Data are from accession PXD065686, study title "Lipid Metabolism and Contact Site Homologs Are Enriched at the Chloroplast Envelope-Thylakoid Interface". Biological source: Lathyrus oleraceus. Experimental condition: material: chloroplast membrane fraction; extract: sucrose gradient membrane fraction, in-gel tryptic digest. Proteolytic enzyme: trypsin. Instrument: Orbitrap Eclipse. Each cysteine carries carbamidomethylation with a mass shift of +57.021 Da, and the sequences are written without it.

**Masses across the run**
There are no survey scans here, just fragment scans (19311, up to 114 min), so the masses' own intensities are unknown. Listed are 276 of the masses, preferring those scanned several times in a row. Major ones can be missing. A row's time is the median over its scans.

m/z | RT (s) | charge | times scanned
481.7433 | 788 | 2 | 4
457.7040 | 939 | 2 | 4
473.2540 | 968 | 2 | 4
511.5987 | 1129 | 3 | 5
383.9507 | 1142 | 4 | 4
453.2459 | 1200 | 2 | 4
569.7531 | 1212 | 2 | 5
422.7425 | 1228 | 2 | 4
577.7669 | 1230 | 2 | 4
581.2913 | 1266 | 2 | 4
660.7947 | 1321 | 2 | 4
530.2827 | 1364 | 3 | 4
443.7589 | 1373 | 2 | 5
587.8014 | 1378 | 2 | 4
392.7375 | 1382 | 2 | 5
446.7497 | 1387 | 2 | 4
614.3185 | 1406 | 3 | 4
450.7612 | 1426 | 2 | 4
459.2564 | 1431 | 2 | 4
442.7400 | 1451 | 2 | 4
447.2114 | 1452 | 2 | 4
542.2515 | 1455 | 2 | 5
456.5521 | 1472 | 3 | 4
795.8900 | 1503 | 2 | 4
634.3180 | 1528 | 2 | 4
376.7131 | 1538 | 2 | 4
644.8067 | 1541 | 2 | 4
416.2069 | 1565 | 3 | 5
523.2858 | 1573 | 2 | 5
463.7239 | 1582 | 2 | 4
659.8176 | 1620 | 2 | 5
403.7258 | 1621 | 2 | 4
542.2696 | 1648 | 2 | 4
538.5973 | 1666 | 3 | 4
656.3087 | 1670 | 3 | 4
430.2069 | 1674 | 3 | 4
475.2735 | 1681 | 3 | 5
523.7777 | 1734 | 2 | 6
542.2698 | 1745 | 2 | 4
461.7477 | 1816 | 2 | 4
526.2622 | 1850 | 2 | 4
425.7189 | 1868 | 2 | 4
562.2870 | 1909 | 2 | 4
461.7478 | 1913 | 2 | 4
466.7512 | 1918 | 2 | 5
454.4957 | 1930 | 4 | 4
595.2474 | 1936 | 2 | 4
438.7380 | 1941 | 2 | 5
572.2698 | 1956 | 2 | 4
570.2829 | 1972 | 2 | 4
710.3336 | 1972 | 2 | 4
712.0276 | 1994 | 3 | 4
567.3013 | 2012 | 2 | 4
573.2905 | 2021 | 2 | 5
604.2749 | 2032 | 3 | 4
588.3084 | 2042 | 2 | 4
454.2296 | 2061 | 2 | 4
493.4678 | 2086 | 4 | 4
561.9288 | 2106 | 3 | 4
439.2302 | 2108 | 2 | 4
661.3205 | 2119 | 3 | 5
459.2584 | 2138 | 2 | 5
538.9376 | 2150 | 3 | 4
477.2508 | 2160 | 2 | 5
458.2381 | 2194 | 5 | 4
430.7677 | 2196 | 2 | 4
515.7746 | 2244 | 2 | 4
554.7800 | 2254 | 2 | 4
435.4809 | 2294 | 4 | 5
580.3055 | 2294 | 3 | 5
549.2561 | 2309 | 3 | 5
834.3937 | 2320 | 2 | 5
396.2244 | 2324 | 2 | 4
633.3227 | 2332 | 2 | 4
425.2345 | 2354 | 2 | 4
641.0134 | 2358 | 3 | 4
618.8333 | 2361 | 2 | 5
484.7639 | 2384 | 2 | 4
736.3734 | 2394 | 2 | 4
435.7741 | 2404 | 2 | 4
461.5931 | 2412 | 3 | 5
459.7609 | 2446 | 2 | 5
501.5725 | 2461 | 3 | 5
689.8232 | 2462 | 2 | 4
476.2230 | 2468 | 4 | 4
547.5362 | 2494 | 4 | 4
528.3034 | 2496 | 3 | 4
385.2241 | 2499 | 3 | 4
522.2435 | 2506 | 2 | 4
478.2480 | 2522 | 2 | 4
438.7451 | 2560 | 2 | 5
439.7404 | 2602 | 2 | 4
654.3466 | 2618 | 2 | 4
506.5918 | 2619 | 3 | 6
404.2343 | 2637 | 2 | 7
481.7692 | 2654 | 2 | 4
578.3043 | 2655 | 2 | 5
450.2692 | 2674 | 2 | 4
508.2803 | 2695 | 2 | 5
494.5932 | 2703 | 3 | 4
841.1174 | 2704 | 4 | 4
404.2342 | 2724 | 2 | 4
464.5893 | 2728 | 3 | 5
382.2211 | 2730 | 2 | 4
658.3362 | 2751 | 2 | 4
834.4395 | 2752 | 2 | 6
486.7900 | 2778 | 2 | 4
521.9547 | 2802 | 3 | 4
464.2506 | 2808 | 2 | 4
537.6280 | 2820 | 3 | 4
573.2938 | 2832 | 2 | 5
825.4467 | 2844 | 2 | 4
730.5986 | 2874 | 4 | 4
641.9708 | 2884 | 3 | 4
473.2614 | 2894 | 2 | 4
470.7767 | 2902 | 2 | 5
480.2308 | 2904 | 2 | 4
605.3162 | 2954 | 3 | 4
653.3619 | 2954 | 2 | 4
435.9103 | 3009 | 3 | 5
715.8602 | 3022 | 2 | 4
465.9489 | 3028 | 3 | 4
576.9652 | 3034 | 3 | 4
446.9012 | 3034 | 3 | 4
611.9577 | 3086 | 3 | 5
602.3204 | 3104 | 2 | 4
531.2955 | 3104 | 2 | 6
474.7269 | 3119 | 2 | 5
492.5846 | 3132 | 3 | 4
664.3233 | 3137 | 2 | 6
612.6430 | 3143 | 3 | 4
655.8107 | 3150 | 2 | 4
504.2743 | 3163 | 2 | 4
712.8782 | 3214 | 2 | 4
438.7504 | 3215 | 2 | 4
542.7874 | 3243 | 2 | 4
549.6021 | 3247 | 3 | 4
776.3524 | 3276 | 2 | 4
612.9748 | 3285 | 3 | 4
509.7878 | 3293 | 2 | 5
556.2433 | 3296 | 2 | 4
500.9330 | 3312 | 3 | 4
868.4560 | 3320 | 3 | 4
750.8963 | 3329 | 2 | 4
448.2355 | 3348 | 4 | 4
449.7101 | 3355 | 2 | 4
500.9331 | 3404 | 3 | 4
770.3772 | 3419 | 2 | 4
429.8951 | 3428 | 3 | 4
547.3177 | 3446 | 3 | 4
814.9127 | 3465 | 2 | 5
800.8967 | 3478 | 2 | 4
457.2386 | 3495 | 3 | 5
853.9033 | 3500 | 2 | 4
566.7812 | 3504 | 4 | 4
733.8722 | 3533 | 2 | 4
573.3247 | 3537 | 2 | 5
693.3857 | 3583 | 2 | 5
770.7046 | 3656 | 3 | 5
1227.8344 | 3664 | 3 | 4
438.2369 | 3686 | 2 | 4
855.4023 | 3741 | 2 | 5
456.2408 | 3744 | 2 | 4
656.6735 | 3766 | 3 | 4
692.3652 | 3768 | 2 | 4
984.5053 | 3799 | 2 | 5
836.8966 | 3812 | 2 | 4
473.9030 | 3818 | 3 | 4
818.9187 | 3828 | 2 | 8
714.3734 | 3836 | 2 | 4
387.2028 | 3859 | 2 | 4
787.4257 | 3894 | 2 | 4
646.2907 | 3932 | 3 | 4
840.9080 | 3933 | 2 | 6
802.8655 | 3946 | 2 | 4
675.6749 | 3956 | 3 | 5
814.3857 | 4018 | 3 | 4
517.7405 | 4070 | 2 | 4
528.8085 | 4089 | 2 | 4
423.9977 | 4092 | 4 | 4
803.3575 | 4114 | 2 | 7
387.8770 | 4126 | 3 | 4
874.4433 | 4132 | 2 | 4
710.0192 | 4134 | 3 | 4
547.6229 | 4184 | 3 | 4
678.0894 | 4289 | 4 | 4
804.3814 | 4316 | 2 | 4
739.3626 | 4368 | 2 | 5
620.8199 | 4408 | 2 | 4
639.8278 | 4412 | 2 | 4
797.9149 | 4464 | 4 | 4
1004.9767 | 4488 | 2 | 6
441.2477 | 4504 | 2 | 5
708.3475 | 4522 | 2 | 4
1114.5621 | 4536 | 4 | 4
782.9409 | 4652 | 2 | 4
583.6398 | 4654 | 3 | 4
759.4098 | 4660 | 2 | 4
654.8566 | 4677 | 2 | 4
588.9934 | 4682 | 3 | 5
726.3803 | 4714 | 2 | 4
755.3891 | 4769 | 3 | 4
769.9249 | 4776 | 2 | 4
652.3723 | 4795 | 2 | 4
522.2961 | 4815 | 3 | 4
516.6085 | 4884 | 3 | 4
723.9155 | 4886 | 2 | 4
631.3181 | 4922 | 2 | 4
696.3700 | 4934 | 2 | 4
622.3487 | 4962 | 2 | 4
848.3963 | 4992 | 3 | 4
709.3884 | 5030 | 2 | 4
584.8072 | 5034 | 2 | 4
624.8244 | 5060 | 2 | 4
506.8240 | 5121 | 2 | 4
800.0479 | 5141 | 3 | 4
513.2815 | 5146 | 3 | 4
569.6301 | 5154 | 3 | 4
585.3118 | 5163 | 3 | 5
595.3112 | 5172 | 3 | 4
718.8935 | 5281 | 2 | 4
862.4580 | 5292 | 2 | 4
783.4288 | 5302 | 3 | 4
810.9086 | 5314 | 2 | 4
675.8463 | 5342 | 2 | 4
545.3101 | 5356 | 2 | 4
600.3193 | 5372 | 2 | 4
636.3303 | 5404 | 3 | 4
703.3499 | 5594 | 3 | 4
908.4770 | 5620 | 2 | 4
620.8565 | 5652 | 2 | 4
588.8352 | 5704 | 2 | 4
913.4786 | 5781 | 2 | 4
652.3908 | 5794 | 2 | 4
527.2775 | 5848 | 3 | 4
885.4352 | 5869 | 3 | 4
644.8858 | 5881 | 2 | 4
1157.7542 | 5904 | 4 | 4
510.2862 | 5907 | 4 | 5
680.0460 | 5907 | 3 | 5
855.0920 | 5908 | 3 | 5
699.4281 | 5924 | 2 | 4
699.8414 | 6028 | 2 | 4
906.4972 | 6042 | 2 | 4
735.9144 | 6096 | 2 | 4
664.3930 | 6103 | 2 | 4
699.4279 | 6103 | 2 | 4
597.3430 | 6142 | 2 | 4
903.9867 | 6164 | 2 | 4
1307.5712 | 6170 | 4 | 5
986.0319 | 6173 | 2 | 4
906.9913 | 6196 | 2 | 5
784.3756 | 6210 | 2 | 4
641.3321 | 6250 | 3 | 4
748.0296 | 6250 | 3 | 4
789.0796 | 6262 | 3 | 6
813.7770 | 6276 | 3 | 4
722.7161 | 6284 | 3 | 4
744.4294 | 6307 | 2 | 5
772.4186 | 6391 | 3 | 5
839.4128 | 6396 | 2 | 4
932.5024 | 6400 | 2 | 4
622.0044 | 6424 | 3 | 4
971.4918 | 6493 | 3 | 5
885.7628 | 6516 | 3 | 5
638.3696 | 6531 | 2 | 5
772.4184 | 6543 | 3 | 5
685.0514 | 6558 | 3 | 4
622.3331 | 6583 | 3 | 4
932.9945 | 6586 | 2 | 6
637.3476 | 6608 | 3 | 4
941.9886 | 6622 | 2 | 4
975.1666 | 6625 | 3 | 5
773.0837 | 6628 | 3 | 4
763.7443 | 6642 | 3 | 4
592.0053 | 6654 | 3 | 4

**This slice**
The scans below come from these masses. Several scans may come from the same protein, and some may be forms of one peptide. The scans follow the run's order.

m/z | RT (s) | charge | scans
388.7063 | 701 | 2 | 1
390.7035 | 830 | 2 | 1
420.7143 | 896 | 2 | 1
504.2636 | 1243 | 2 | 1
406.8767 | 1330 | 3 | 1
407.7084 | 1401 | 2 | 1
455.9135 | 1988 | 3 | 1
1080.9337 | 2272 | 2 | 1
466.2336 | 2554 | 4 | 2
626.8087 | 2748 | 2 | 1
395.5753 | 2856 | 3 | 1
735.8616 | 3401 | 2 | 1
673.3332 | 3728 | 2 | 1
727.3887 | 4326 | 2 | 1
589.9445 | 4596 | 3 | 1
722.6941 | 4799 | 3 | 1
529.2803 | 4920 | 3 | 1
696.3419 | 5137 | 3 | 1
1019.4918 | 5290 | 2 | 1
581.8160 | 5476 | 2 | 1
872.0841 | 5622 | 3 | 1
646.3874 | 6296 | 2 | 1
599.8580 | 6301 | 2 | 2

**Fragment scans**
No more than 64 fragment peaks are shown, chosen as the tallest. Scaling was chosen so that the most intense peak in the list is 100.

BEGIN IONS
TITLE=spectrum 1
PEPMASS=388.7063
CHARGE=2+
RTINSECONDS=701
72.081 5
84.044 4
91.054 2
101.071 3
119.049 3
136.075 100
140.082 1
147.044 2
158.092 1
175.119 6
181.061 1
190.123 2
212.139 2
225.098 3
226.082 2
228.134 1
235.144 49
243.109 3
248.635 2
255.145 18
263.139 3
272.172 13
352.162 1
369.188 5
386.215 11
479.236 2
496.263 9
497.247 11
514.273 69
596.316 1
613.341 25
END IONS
Suggested sequence: no peptide assigned

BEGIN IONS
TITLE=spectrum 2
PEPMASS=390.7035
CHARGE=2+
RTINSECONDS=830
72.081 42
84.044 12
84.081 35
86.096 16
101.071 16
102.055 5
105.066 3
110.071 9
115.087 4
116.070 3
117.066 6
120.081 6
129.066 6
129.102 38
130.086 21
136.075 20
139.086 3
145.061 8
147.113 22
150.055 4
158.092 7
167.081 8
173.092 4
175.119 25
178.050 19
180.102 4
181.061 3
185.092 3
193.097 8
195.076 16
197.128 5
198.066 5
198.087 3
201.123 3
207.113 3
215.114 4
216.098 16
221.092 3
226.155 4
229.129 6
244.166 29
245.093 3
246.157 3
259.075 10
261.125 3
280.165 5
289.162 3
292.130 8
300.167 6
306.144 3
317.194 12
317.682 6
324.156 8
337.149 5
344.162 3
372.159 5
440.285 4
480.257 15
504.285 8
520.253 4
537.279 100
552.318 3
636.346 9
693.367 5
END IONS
Suggested sequence: SGVGYAAR
Est. probability: 0.99
Fragment annotation: V immonium = 72.081; a2 = 117.066; Y immonium = 136.075; b2 = 145.061; y1-NH3 = 158.092; y1 = 175.119; y2-NH3 = 229.129; y2 = 246.157; internal-GYA = 292.130; y3-NH3 = 300.167; internal-YAA = 306.144; y3 = 317.194; y4 = 480.257; y5-NH3 = 520.253; y5 = 537.279; y6 = 636.346; y7 = 693.367

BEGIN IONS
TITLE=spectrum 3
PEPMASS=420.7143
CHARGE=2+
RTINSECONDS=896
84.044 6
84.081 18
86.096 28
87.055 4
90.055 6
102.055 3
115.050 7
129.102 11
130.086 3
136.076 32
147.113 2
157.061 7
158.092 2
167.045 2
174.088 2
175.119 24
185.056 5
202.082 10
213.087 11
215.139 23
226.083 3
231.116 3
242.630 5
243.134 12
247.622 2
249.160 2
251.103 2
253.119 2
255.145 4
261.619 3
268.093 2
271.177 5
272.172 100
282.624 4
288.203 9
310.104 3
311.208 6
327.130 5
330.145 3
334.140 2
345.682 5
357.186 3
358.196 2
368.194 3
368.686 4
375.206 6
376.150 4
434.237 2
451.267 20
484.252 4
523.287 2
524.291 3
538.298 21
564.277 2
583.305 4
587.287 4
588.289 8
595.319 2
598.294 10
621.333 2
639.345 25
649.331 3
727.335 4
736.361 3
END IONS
Suggested sequence: SNTSYIR
Est. probability: 0.99
Fragment annotation: L/I immonium = 86.096; N immonium = 87.055; Y immonium = 136.076; y1-NH3 = 158.092; a2 = 174.088; y1 = 175.119; b2-NH3 = 185.056; b2 = 202.082; y2-NH3 = 271.177; y2 = 288.203; y6-H2O²⁺ = 368.194; y6-NH3²⁺ = 368.686; y3-NH3 = 434.237; y3 = 451.267; y4 = 538.298; y5-H2O = 621.333; y5 = 639.345; y6-NH3 = 736.361

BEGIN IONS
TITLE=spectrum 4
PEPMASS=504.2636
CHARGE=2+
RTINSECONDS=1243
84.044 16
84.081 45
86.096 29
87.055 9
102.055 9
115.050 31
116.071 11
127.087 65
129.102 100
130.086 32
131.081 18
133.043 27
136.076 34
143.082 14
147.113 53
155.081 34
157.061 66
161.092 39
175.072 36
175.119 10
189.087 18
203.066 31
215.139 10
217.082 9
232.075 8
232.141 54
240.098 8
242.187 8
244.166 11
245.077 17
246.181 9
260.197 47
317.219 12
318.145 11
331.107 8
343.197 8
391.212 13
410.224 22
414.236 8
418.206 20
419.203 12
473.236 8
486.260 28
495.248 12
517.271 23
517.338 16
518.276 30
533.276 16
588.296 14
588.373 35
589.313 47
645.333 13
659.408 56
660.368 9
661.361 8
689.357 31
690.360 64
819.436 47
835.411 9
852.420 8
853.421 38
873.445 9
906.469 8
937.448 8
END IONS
Suggested sequence: TSCAASLAVK
Est. probability: 0.99
Fragment annotation: K-NH3 immonium = 84.081; L/I immonium = 86.096; y1-H2O = 129.102; y1-NH3 = 130.086; C(cam) immonium = 133.043; y1 = 147.113; a2 = 161.092; b2 = 189.087; y2 = 246.181; y3 = 317.219; b3-H2O = 331.107; internal-AASL = 343.197; y8²⁺ = 410.224; y5 = 517.338; y6 = 588.373; y7 = 659.408; y8 = 819.436; y9 = 906.469
Apparently also in the isolation window: GPYTAVADGR/2 at m/z 503.75, with b2 = 155.081; y1 = 175.119; y2 = 232.141; b3 = 318.145; y4 = 418.206; y5 = 517.271; y7 = 689.357; y8 = 852.420

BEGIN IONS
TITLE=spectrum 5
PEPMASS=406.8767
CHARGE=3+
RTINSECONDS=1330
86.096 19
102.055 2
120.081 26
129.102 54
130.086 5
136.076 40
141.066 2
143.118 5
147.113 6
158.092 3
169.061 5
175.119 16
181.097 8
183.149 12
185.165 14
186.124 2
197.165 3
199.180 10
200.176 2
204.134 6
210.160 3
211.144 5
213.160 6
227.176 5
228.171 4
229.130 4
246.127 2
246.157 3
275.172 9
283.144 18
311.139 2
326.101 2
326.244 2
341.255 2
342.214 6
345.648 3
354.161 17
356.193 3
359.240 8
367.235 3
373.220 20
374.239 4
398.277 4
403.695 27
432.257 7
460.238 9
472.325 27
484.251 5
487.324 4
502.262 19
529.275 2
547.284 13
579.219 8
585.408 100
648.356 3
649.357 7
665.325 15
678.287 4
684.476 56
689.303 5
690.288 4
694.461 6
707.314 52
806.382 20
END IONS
Suggested sequence: EGLIVCDREK
Est. probability: 0.99
Fragment annotation: L/I immonium = 86.096; a1 = 102.055; y1-H2O = 129.102; y1-NH3 = 130.086; y1 = 147.113; b2-H2O = 169.061; internal-LIV = 326.244; y5-NH3²⁺ = 345.648; y5²⁺ = 354.161; y6²⁺ = 403.695; y3 = 432.257; y7²⁺ = 460.238; y4-H2O = 529.275; y4 = 547.284; y5-H2O = 689.303; y5-NH3 = 690.288; y5 = 707.314; y6 = 806.382
Apparently also in the isolation window: KVIILAR/2 at m/z 406.79, with y1 = 175.119; b2 = 228.171; y2 = 246.157; b3 = 341.255; y3 = 359.240; y4 = 472.325; y5 = 585.408; y6 = 684.476

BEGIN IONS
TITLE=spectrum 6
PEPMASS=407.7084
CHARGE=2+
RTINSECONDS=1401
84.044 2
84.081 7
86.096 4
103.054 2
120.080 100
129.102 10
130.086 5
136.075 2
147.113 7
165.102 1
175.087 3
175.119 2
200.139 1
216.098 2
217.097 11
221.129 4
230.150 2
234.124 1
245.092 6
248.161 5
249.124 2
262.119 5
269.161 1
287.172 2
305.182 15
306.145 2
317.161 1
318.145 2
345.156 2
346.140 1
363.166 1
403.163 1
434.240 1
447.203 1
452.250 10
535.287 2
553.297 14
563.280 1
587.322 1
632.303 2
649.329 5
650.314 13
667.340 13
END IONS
Suggested sequence: FNTFGTK
Est. probability: 0.99
Fragment annotation: K-NH3 immonium = 84.081; F immonium = 120.080; y1-H2O = 129.102; y1-NH3 = 130.086; y1 = 147.113; internal-NT = 216.098; internal-TF-CO = 221.129; y2-H2O = 230.150; a2 = 234.124; b2-NH3 = 245.092; y2 = 248.161; internal-TF = 249.124; b2 = 262.119; y3-H2O = 287.172; y3 = 305.182; internal-TFG = 306.145; b3-H2O = 345.156; b3-NH3 = 346.140; b3 = 363.166; y4-H2O = 434.240; y4 = 452.250; y5-H2O = 535.287; y5 = 553.297; y6-H2O = 649.329; y6-NH3 = 650.314; y6 = 667.340

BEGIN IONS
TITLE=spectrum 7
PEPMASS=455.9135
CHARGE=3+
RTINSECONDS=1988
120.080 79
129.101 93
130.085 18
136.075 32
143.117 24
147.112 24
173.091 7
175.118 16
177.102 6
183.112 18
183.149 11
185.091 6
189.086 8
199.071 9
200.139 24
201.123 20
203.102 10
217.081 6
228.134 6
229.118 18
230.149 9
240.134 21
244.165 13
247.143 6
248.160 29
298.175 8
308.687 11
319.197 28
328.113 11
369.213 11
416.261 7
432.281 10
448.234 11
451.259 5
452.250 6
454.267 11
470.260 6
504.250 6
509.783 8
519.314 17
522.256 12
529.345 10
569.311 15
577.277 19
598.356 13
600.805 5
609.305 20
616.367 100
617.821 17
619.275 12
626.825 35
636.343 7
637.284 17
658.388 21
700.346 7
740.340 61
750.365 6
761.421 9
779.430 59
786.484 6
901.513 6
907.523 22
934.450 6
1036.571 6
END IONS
Suggested sequence: IDTEKYPSIATK
Est. probability: 0.99
Fragment annotation: y1-H2O = 129.101; y1-NH3 = 130.085; Y immonium = 136.075; y1 = 147.112; internal-AT = 173.091; internal-PS = 185.091; internal-DT-CO = 189.086; internal-DT-H2O = 199.071; a2 = 201.123; internal-DT = 217.081; b2 = 229.118; y2-H2O = 230.149; y2 = 248.160; internal-PSI = 298.175; y6²⁺ = 308.687; y3 = 319.197; internal-PSIA = 369.213; y4 = 432.281; y8²⁺ = 454.267; internal-PSIAT = 470.260; y9-H2O²⁺ = 509.783; y5 = 519.314; internal-TEKY = 522.256; y10²⁺ = 569.311; y6-H2O = 598.356; y6 = 616.367; y11-H2O²⁺ = 617.821; y11²⁺ = 626.825; b6 = 750.365; y7-H2O = 761.421; y7 = 779.430; y8 = 907.523; b8 = 934.450; y9 = 1036.571

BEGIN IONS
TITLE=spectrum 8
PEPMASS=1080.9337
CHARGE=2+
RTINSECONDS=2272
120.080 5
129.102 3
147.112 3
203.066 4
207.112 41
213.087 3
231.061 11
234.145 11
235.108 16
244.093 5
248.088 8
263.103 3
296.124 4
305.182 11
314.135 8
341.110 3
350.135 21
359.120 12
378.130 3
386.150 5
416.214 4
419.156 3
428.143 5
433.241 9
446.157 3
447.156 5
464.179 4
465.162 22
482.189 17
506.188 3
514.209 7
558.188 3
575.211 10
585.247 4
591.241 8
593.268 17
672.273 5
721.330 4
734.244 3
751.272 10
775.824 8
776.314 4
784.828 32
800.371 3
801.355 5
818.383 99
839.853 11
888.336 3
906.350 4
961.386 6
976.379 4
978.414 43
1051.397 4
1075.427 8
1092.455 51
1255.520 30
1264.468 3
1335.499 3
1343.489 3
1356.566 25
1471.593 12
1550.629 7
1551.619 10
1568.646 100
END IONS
Suggested sequence: SFDDQPDTYNCPQCQASK
Est. probability: 0.99
Fragment annotation: F immonium = 120.080; y1-H2O = 129.102; y1 = 147.112; internal-DD-CO = 203.066; a2 = 207.112; internal-PD = 213.087; internal-DD = 231.061; y2 = 234.145; b2 = 235.108; internal-DQ = 244.093; internal-FD = 263.103; internal-PDT-H2O = 296.124; y3 = 305.182; internal-PDT = 314.135; b3 = 350.135; internal-DDQ = 359.120; internal-FDD = 378.130; internal-CPQ = 386.150; y4-NH3 = 416.214; y4 = 433.241; b4-H2O = 447.156; b4 = 465.162; internal-FDDQ = 506.188; internal-PQCQ = 514.209; b5-H2O = 575.211; internal-PQCQA = 585.247; internal-PDTYN = 591.241; y5 = 593.268; internal-PQCQAS = 672.273; y6 = 721.330; internal-PDTYNC = 751.272; y13-H2O²⁺ = 775.824; y13-NH3²⁺ = 776.314; y13²⁺ = 784.828; y7-H2O = 800.371; y7-NH3 = 801.355; y7 = 818.383; y14-H2O²⁺ = 839.853; b8-H2O = 888.336; b8 = 906.350; y8-NH3 = 961.386; y8 = 978.414; b9-H2O = 1051.397; y9-NH3 = 1075.427; y9 = 1092.455; y10 = 1255.520; b11 = 1343.489; y11 = 1356.566; y12 = 1471.593; y13-H2O = 1550.629; y13-NH3 = 1551.619; y13 = 1568.646

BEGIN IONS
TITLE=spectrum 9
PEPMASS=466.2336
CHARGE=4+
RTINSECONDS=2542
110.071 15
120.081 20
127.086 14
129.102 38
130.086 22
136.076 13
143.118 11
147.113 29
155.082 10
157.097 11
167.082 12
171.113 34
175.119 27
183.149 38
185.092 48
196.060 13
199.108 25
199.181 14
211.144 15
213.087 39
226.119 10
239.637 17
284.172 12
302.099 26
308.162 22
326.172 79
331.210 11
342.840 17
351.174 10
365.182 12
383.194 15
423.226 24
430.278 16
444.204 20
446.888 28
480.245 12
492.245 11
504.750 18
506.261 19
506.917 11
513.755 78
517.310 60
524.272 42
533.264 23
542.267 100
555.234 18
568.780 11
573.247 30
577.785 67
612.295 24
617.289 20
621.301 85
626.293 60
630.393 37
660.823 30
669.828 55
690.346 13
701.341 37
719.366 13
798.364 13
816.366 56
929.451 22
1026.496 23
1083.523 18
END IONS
Suggested sequence: DPIPTPSAGPLDKECHK
Est. probability: 0.95
Fragment annotation: H immonium = 110.071; internal-GP-CO = 127.086; y1-H2O = 129.102; y1-NH3 = 130.086; y1 = 147.113; internal-GP = 155.082; internal-PT-CO = 171.113; internal-PI-CO = 183.149; a2 = 185.092; internal-PT = 199.108; internal-PI = 211.144; b2 = 213.087; internal-AGP = 226.119; y2 = 284.172; b3-H2O = 308.162; b3 = 326.172; y8³⁺ = 342.840; y5²⁺ = 351.174; internal-PTPS = 383.194; b4 = 423.226; y3 = 444.204; y12³⁺ = 446.888; y8-H2O²⁺ = 504.750; b5-H2O = 506.261; y8²⁺ = 513.755; b5 = 524.272; y9-H2O²⁺ = 533.264; y9²⁺ = 542.267; y4-H2O = 555.234; y10-H2O²⁺ = 568.780; y4 = 573.247; y10²⁺ = 577.785; y11-H2O²⁺ = 612.295; y11²⁺ = 621.301; y12-H2O²⁺ = 660.823; y12²⁺ = 669.828; b7-H2O = 690.346; y5 = 701.341; y6-H2O = 798.364; y6 = 816.366; y7 = 929.451; y8 = 1026.496; y9 = 1083.523

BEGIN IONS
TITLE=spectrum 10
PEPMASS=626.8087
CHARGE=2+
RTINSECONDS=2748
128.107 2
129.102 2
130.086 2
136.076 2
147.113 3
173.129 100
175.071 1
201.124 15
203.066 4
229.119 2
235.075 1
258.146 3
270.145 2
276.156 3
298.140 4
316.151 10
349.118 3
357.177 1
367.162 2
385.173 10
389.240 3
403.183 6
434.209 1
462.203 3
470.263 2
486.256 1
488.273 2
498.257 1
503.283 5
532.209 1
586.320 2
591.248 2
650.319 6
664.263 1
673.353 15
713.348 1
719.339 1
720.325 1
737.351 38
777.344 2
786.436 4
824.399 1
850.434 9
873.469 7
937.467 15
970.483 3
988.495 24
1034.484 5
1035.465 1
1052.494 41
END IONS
Suggested sequence: SIDSISM(ox)NLEK
Est. probability: 0.99
Fragment annotation: y1-H2O = 129.102; y1-NH3 = 130.086; y1 = 147.113; a2 = 173.129; internal-DS-CO = 175.071; b2 = 201.124; internal-DS = 203.066; internal-ID = 229.119; internal-SM(ox) = 235.075; y2-H2O = 258.146; y2 = 276.156; b3-H2O = 298.140; b3 = 316.151; internal-SM(ox)N = 349.118; internal-NLE = 357.177; b4-H2O = 385.173; y3 = 389.240; b4 = 403.183; internal-ISM(ox)N = 462.203; y4-NH3 = 486.256; b5-H2O = 498.257; y4 = 503.283; y5-CH4SO = 586.320; y5 = 650.319; y6-CH4SO = 673.353; y6-H2O = 719.339; y6-NH3 = 720.325; y6 = 737.351; y7-CH4SO = 786.436; y7 = 850.434; y8-CH4SO = 873.469; y8 = 937.467; y9-CH4SO = 988.495; y9-H2O = 1034.484; y9-NH3 = 1035.465; y9 = 1052.494

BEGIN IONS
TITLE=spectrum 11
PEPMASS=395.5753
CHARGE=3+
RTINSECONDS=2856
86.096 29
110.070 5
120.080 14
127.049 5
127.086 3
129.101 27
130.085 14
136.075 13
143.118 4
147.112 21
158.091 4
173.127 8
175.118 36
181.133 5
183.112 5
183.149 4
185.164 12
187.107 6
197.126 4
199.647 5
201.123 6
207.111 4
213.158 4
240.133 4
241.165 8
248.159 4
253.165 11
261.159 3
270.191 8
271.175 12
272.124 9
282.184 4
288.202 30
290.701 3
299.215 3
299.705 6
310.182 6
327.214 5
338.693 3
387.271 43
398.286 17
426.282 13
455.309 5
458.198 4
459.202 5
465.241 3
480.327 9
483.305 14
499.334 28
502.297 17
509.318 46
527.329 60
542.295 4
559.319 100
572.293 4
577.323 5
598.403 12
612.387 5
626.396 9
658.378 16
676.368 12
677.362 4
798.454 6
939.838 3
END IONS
Suggested sequence: IRGVTVGDVIR
Est. probability: 0.99
Fragment annotation: L/I immonium = 86.096; b2-NH3²⁺ = 127.086; y1-NH3 = 158.091; internal-VT-CO = 173.127; y1 = 175.118; internal-VT-H2O = 183.112; internal-VI-CO = 185.164; internal-VT = 201.123; internal-VI = 213.158; b2-NH3 = 253.165; b2 = 270.191; y2-NH3 = 271.175; internal-VGD = 272.124; y2 = 288.202; a3 = 299.215; b3 = 327.214; y3 = 387.271; a4 = 398.286; b4 = 426.282; a5 = 499.334; y4 = 502.297; b5-H2O = 509.318; b5 = 527.329; y5-NH3 = 542.295; y5 = 559.319; a6 = 598.403; b6 = 626.396

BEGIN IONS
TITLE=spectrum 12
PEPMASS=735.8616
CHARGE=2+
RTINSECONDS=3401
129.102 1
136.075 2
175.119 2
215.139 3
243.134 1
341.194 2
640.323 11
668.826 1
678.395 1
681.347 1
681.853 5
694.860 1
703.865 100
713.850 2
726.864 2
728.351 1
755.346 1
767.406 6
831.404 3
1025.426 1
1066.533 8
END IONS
Suggested sequence: TM(ox)RPLTDFGFGGR
Est. probability: 0.90
Fragment annotation: y1 = 175.119; b3-CH4SO = 341.194; y6 = 640.323; precursor-CH4SO²⁺ = 703.865; precursor-H2O²⁺ = 726.864; y7 = 755.346; b7-CH4SO = 767.406; b7 = 831.404; y10 = 1066.533

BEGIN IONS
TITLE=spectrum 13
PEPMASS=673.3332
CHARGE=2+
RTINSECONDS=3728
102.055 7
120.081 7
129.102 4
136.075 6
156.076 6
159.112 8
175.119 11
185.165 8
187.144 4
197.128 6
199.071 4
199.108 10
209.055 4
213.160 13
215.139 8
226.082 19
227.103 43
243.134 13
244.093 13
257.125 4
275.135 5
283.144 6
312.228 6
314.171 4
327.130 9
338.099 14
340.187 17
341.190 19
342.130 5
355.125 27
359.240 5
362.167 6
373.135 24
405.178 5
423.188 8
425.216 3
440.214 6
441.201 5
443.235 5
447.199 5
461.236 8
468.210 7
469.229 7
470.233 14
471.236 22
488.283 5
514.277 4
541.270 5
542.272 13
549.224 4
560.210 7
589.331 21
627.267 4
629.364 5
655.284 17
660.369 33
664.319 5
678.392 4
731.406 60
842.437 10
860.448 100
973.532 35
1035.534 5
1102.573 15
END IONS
Suggested sequence: ENEIEAATELAR
Est. probability: 0.99
Fragment annotation: a1 = 102.055; y1 = 175.119; internal-EI-CO = 215.139; b2-H2O = 226.082; internal-EI = 243.134; b2 = 244.093; internal-IEA = 314.171; b3-H2O = 355.125; y3 = 359.240; b3 = 373.135; b4-H2O = 468.210; y4 = 488.283; y5 = 589.331; y6 = 660.369; y7 = 731.406; y8-H2O = 842.437; y8 = 860.448; y9 = 973.532; y10 = 1102.573

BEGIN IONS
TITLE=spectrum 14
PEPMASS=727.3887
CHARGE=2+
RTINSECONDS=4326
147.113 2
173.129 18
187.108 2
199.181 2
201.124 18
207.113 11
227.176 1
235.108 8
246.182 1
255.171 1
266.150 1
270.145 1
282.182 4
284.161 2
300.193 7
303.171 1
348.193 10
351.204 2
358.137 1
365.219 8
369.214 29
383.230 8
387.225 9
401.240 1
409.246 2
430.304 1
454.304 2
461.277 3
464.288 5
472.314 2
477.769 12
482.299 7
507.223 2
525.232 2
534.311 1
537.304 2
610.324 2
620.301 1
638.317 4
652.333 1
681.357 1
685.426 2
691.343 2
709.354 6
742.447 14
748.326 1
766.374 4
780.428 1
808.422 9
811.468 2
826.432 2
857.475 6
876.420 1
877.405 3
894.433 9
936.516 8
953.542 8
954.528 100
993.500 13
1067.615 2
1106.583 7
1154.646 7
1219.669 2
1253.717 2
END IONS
Suggested sequence: SFLLVQNDQYVK
Est. probability: 0.99
Fragment annotation: y1 = 147.113; a2 = 207.113; b2 = 235.108; y2 = 246.182; b3 = 348.193; y3 = 409.246; b4 = 461.277; y4 = 537.304; y5 = 652.333; y6 = 766.374; y7-H2O = 876.420; y7-NH3 = 877.405; y7 = 894.433; y8 = 993.500; y9 = 1106.583; y10 = 1219.669
Apparently also in the isolation window: TVVSIPNGPSALAVK/2 at m/z 726.92, with b2 = 201.124; b3 = 300.193; b4 = 387.225; y4 = 430.304; y7 = 685.426; y8 = 742.447; y10 = 953.542

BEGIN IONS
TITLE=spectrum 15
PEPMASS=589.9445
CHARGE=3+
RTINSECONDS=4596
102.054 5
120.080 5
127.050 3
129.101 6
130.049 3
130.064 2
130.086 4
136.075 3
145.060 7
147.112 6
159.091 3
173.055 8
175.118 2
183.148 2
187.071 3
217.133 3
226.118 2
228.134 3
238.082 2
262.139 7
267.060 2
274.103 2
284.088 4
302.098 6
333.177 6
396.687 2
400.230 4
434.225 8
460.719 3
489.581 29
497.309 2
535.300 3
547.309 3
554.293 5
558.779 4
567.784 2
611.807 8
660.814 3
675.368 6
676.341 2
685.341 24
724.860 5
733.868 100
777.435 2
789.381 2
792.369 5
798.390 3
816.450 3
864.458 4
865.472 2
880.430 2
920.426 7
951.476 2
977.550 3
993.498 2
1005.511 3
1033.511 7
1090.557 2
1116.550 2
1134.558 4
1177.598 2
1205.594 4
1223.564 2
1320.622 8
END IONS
Suggested sequence: DGEPFDRFEGALTADK
Est. probability: 0.99
Fragment annotation: E immonium = 102.054; F immonium = 120.080; y1-H2O = 129.101; y1-NH3 = 130.086; a2 = 145.060; y1 = 147.112; b2 = 173.055; internal-GE = 187.071; y2 = 262.139; a3 = 274.103; b3-H2O = 284.088; b3 = 302.098; y3 = 333.177; y4 = 434.225; y13³⁺ = 489.581; y5 = 547.309; y10²⁺ = 554.293; y11²⁺ = 611.807; y7 = 675.368; y12-H2O²⁺ = 676.341; y12²⁺ = 685.341; y13-H2O²⁺ = 724.860; y13²⁺ = 733.868; y14-H2O²⁺ = 789.381; internal-PFDRFE = 792.369; y14²⁺ = 798.390; y9 = 951.476; y10-NH3 = 1090.557
Apparently also in the isolation window: VQVIGVEPLESNILSGGKPGPHK/4 at m/z 589.58, with b2 = 228.134; b5 = 497.309; y5 = 535.300; y8 = 777.435; y10 = 977.550

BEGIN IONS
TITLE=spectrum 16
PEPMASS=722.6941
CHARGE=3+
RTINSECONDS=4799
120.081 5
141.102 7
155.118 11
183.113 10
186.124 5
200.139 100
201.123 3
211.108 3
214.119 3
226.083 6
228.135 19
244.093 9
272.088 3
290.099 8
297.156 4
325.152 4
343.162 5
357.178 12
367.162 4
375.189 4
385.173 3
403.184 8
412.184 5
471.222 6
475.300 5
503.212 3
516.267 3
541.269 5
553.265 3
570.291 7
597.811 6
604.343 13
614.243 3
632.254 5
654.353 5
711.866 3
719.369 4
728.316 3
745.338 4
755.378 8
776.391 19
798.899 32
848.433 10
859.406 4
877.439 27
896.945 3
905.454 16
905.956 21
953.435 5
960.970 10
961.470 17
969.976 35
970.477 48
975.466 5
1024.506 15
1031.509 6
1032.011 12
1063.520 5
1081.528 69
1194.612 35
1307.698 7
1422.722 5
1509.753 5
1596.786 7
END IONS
Suggested sequence: NIENVSSDILGFTGDEATRK
Est. probability: 0.99
Fragment annotation: F immonium = 120.081; internal-NV-CO = 186.124; a2 = 200.139; b2-NH3 = 211.108; internal-NV = 214.119; internal-EN-H2O = 226.083; b2 = 228.135; internal-EN = 244.093; internal-SSD-H2O = 272.088; internal-SSD = 290.099; internal-ENV-H2O = 325.152; internal-ENV = 343.162; b3 = 357.178; internal-SSDI = 403.184; b4 = 471.222; y4 = 475.300; y10²⁺ = 541.269; b5-NH3 = 553.265; b5 = 570.291; y11²⁺ = 597.811; y5 = 604.343; y12²⁺ = 654.353; y13²⁺ = 711.866; y6 = 719.369; y14²⁺ = 755.378; y7 = 776.391; y15²⁺ = 798.899; y16²⁺ = 848.433; y8 = 877.439; y17-NH3²⁺ = 896.945; y17²⁺ = 905.454; y17²⁺+i = 905.956; y18-H2O²⁺ = 960.970; y18-NH3²⁺ = 961.470; y18²⁺ = 969.976; y18²⁺+i = 970.477; y9 = 1024.506; y10-H2O = 1063.520; y10 = 1081.528; y11 = 1194.612; y12 = 1307.698; y13 = 1422.722; y14 = 1509.753; y15 = 1596.786

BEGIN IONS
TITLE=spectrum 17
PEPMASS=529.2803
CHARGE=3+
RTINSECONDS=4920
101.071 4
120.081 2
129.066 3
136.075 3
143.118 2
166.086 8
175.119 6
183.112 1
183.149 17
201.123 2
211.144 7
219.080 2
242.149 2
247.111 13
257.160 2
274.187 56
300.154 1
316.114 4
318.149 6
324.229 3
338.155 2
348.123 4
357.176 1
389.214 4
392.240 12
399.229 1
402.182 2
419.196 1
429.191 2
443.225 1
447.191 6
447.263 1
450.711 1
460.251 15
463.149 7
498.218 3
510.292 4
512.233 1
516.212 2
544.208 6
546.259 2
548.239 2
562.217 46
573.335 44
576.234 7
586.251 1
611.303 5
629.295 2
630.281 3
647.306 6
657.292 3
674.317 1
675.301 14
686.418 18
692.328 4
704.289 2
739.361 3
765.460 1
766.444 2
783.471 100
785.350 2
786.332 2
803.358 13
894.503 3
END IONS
Suggested sequence: VM(ox)AEDLQPLLADVR
Est. probability: 0.99
Fragment annotation: Q immonium = 101.071; y1 = 175.119; b2-CH4SO = 183.112; internal-PL-CO = 183.149; internal-PL = 211.144; internal-M(ox)A = 219.080; internal-LQ = 242.149; b2 = 247.111; y2-NH3 = 257.160; y2 = 274.187; internal-LAD = 300.154; internal-AED = 316.114; b3 = 318.149; internal-PLL = 324.229; internal-M(ox)AE = 348.123; internal-DLQ = 357.176; y3 = 389.214; y7²⁺ = 392.240; a4 = 419.196; y4-NH3 = 443.225; b4 = 447.191; y8-H2O²⁺ = 447.263; y4 = 460.251; internal-M(ox)AED = 463.149; b5-CH4SO = 498.218; internal-PLLAD = 510.292; b5-H2O = 544.208; b5 = 562.217; y5 = 573.335; b6-CH4SO = 611.303; a6 = 647.306; b6-H2O = 657.292; b6 = 675.301; y6 = 686.418; b7-CH4SO = 739.361; y7-H2O = 765.460; y7-NH3 = 766.444; y7 = 783.471; b7-H2O = 785.350; b7-NH3 = 786.332; b7 = 803.358; y8-NH3 = 894.503

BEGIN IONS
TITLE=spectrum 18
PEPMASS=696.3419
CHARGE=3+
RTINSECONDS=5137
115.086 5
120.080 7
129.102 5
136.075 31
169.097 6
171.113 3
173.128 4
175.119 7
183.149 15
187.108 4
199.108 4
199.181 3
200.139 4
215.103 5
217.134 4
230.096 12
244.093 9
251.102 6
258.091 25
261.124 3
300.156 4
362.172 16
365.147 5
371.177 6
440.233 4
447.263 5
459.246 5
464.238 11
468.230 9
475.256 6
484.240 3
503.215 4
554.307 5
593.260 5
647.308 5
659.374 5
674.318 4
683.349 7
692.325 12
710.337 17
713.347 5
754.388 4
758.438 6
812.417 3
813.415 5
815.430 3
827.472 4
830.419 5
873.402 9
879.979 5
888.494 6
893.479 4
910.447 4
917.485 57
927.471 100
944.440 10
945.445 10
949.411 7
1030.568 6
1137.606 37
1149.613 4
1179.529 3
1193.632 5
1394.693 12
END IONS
Suggested sequence: VDYSNLPCPIPFEELHR isolated at M+1
Est. probability: 0.99
Fragment annotation: F immonium = 120.080; Y immonium = 136.075; y1 = 175.119; a2 = 187.108; b2 = 215.103; internal-PC-CO = 230.096; internal-YS = 251.102; internal-PC = 258.091; internal-YSN = 365.147; internal-LPC = 371.177; y7²⁺ = 464.238; internal-LPCP = 468.230; internal-PFEE = 503.215; y4 = 554.307; b6-H2O = 674.318; y5 = 683.349; b6 = 692.325; internal-PIPFEE = 713.347; y12²⁺ = 754.388; y6 = 830.419; y7-NH3 = 910.447; y7 = 927.471; b8 = 949.411; y9 = 1137.606; y11 = 1394.693

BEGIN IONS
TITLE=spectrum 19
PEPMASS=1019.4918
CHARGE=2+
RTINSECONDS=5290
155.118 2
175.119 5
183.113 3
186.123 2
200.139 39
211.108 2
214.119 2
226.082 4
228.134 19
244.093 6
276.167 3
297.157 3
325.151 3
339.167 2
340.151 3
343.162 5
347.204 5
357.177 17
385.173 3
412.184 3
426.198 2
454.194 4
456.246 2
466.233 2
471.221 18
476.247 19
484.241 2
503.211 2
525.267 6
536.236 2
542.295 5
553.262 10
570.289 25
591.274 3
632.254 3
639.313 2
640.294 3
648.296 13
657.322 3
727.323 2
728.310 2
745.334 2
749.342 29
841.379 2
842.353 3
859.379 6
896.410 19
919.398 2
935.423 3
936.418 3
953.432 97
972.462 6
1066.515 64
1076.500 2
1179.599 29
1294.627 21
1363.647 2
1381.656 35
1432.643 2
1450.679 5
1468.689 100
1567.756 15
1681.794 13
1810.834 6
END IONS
Compared with scan 16, this peptide measures about 128.09 Da lighter. The peaks in common include that scan's b2, b3, b4 and b5. Moved by the same mass: that scan's y4 to 347.204 (y3 here), y5 to 476.247 (y4 here), y6 to 591.274 (y5 here), y7 to 648.296 (y6 here), y8 to 749.342 (y7 here).
Suggested sequence: NIENVSSDILGFTGDEATR
Est. probability: 0.99
Fragment annotation: y1 = 175.119; internal-NV-CO = 186.123; a2 = 200.139; b2-NH3 = 211.108; internal-NV = 214.119; internal-EN-H2O = 226.082; b2 = 228.134; internal-EN = 244.093; y2 = 276.167; internal-ENV-H2O = 325.151; b3-H2O = 339.167; b3-NH3 = 340.151; internal-ENV = 343.162; y3 = 347.204; b3 = 357.177; b4-NH3 = 454.194; internal-IENV = 456.246; b4 = 471.221; y4 = 476.247; a5 = 542.295; b5-NH3 = 553.262; b5 = 570.289; y5 = 591.274; b6-H2O = 639.313; b6-NH3 = 640.294; y6 = 648.296; b6 = 657.322; b7-NH3 = 727.323; y7 = 749.342; b8-NH3 = 842.353; b8 = 859.379; y8 = 896.410; y9-H2O = 935.423; y9-H2O+i = 936.418; y9 = 953.432; b9 = 972.462; y10 = 1066.515; y11 = 1179.599; y12 = 1294.627; y13-H2O = 1363.647; y13 = 1381.656; y14-H2O = 1450.679; y14 = 1468.689; y15 = 1567.756; y16 = 1681.794; y17 = 1810.834

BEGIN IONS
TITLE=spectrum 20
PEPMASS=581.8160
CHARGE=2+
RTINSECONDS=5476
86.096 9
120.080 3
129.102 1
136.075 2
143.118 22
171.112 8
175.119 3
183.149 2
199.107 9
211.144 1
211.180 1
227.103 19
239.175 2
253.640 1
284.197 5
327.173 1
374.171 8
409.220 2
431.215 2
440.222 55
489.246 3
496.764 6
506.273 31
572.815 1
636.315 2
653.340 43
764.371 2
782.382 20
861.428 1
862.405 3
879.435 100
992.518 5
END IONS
Suggested sequence: GILPEFPSFR
Est. probability: 0.99
Fragment annotation: L/I immonium = 86.096; F immonium = 120.080; a2 = 143.118; b2 = 171.112; y1 = 175.119; internal-LP-CO = 183.149; internal-PE-CO = 199.107; internal-LP = 211.144; internal-PE = 227.103; b3 = 284.197; y5²⁺ = 327.173; internal-PEF = 374.171; y3 = 409.220; y7-H2O²⁺ = 431.215; y7²⁺ = 440.222; y4-NH3 = 489.246; y8²⁺ = 496.764; y4 = 506.273; precursor-H2O²⁺ = 572.815; y5-NH3 = 636.315; y5 = 653.340; y6-H2O = 764.371; y6 = 782.382; y7-H2O = 861.428; y7-NH3 = 862.405; y7 = 879.435; y8 = 992.518

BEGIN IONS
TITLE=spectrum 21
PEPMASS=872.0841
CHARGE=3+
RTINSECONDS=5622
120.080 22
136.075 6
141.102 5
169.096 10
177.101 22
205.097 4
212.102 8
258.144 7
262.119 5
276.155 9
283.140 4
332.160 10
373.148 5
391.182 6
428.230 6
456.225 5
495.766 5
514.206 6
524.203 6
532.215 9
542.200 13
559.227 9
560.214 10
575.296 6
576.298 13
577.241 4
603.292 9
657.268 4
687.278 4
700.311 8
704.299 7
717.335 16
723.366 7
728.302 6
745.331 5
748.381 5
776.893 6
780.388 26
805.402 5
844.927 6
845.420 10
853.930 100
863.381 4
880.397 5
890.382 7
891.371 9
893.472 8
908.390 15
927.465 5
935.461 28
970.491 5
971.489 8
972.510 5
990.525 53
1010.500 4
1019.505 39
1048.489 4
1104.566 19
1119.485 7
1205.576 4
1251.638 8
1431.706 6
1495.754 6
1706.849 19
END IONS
Suggested sequence: GFGGSGNPAYPGGPFFNPLGFGKDEK
Est. probability: 0.99
Fragment annotation: F immonium = 120.080; Y immonium = 136.075; internal-PA-CO = 141.102; internal-PA = 169.096; a2 = 177.101; b2 = 205.097; internal-NP = 212.102; y2-H2O = 258.144; b3 = 262.119; y2 = 276.155; internal-NPA = 283.140; internal-PAY = 332.160; y3 = 391.182; internal-PGGPF = 456.225; y9²⁺ = 495.766; b7-H2O = 559.227; b7-NH3 = 560.214; y5 = 576.298; b7 = 577.241; internal-PFFNP = 603.292; b8-NH3 = 657.268; a9 = 717.335; y6 = 723.366; b9-NH3 = 728.302; b9 = 745.331; y13²⁺ = 748.381; y14²⁺ = 776.893; y7 = 780.388; y15²⁺ = 805.402; y16-H2O²⁺ = 844.927; y16-NH3²⁺ = 845.420; y16²⁺ = 853.930; a10 = 880.397; b10-H2O = 890.382; b10-NH3 = 891.371; y8 = 893.472; b10 = 908.390; y17²⁺ = 935.461; y9-H2O = 972.510; y9 = 990.525; y19-H2O²⁺ = 1010.500; y19²⁺ = 1019.505; y10 = 1104.566; b13 = 1119.485; y24²⁺ = 1205.576; y11 = 1251.638; y13 = 1495.754; y16 = 1706.849

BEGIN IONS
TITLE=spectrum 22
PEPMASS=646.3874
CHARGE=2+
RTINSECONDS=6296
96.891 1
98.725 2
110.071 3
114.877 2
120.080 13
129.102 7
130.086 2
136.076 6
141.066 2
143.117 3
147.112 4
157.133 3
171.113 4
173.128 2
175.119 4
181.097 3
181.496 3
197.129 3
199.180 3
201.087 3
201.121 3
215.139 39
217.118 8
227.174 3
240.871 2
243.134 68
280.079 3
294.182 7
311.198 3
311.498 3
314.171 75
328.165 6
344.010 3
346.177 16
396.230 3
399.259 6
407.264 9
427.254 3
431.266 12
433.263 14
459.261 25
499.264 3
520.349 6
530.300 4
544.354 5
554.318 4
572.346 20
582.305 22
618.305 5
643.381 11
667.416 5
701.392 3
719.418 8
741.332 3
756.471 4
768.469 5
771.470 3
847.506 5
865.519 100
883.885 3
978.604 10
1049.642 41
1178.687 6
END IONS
Suggested sequence: IEALPTFIIFK
Est. probability: 0.99
Fragment annotation: F immonium = 120.080; y1-H2O = 129.102; y1-NH3 = 130.086; y1 = 147.112; internal-II-CO = 199.180; internal-EA = 201.087; a2 = 215.139; internal-II = 227.174; b2 = 243.134; y2 = 294.182; b3 = 314.171; internal-PTF-H2O = 328.165; internal-PTF = 346.177; a4 = 399.259; y3 = 407.264; b4 = 427.254; y7²⁺ = 433.263; internal-LPTF = 459.261; y4 = 520.349; internal-PTFII = 572.346; y5 = 667.416; internal-PTFIIF = 719.418; y6 = 768.469; y7-H2O = 847.506; y7 = 865.519; y8 = 978.604; y9 = 1049.642; y10 = 1178.687

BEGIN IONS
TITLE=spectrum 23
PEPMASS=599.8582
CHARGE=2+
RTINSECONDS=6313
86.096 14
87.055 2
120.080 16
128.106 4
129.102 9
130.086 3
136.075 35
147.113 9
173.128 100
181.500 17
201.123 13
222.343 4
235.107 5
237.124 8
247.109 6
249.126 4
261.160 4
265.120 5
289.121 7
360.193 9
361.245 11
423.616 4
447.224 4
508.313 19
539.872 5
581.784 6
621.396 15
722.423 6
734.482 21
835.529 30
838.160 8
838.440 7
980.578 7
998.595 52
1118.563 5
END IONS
Suggested sequence: SIYTLIFTLK
Est. probability: 0.99
Fragment annotation: L/I immonium = 86.096; F immonium = 120.080; y1-H2O = 129.102; y1-NH3 = 130.086; Y immonium = 136.075; y1 = 147.113; a2 = 173.128; b2 = 201.123; internal-YT-CO = 237.124; internal-YT-H2O = 247.109; internal-IF = 261.160; internal-YT = 265.120; y3 = 361.245; b4-H2O = 447.224; y4 = 508.313; y5 = 621.396; y6 = 734.482; y7 = 835.529; y8-H2O = 980.578; y8 = 998.595

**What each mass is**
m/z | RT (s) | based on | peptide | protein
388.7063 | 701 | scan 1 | unlabelled | -
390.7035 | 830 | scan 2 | SGVGYAAR | Uncharacterized protein (A0A9D4VFM4)
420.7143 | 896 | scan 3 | SNTSYIR | rpoC2
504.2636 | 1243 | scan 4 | TSCAASLAVK | ArsA/GET3 Anion-transporting ATPase-like domain-containing protein (A0A9D4WDL9)
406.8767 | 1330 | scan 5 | EGLIVCDREK | Protein TRIGALACTOSYLDIACYLGLYCEROL 2 (A0A9D4WXR6)
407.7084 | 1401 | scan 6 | FNTFGTK | rpoC2
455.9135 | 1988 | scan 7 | IDTEKYPSIATK | Thioredoxin domain-containing protein (A0A9D4WDL6)
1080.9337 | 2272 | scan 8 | SFDDQPDTYNCPQCQASK | Rubredoxin family protein (A0A9D4YKM3)
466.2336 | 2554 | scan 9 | DPIPTPSAGPLDKECHK | Protein TRIGALACTOSYLDIACYLGLYCEROL 2 (A0A9D4WXR6)
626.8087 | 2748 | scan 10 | SIDSISM(ox)NLEK | rpoC2
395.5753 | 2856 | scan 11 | IRGVTVGDVIR | Protein TRIGALACTOSYLDIACYLGLYCEROL 2 (A0A9D4WXR6)
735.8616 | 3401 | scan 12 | TM(ox)RPLTDFGFGGR | Protein TRIGALACTOSYLDIACYLGLYCEROL 2 (A0A9D4WXR6)
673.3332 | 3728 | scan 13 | ENEIEAATELAR | Uncharacterized protein (A0A9D5A506)
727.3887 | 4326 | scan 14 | SFLLVQNDQYVK | rpoC2
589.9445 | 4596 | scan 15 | DGEPFDRFEGALTADK | Thioredoxin domain-containing protein (A0A9D4WDL6)
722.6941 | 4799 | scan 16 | NIENVSSDILGFTGDEATRK | Protein TRIGALACTOSYLDIACYLGLYCEROL 2 (A0A9D4WXR6)
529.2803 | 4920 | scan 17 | VM(ox)AEDLQPLLADVR | Protein TRIGALACTOSYLDIACYLGLYCEROL 2 (A0A9D4WXR6)
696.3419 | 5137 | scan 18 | VDYSNLPCPIPFEELHR isolated at M+1 | Uncharacterized protein (A0A9D4VFM4)
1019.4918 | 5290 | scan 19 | NIENVSSDILGFTGDEATR | Protein TRIGALACTOSYLDIACYLGLYCEROL 2 (A0A9D4WXR6)
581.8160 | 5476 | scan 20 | GILPEFPSFR | Uncharacterized protein (A0A9D5A506)
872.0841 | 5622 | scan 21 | GFGGSGNPAYPGGPFFNPLGFGKDEK | lhca3
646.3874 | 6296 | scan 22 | IEALPTFIIFK | Thioredoxin domain-containing protein (A0A9D4WDL6)
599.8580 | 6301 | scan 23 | SIYTLIFTLK | Protein TRIGALACTOSYLDIACYLGLYCEROL 2 (A0A9D4WXR6)

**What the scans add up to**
- Scans 2 and 18: 2 peptides of Uncharacterized protein (KIW84_070198, A0A9D4VFM4). These scans cover residues 20-36 and 193-200 of its 309 residues.
- Scans 3, 6, 10 and 14: 4 peptides of DNA-directed RNA polymerase subunit beta'' (rpoC2, P12227). These scans cover residues 200-211, 323-329, 671-677 and 946-956 of its 1163 residues.
- Scans 5, 9, 11, 12, 16, 17, 19 and 23: 8 peptides of Protein TRIGALACTOSYLDIACYLGLYCEROL 2 (KIW84_055277, A0A9D4WXR6). These scans cover residues 65-77, 134-144, 190-216, 270-283 and 324-353 of its 366 residues.
- Scans 7, 15 and 22: 3 peptides of Thioredoxin domain-containing protein (KIW84_065177, A0A9D4WDL6). These scans cover residues 144-155 and 158-184 of its 197 residues.
- Scans 13 and 20: 2 peptides of Uncharacterized protein (KIW84_061836, A0A9D5A506). These scans cover residues 396-407 and 694-703 of its 767 residues.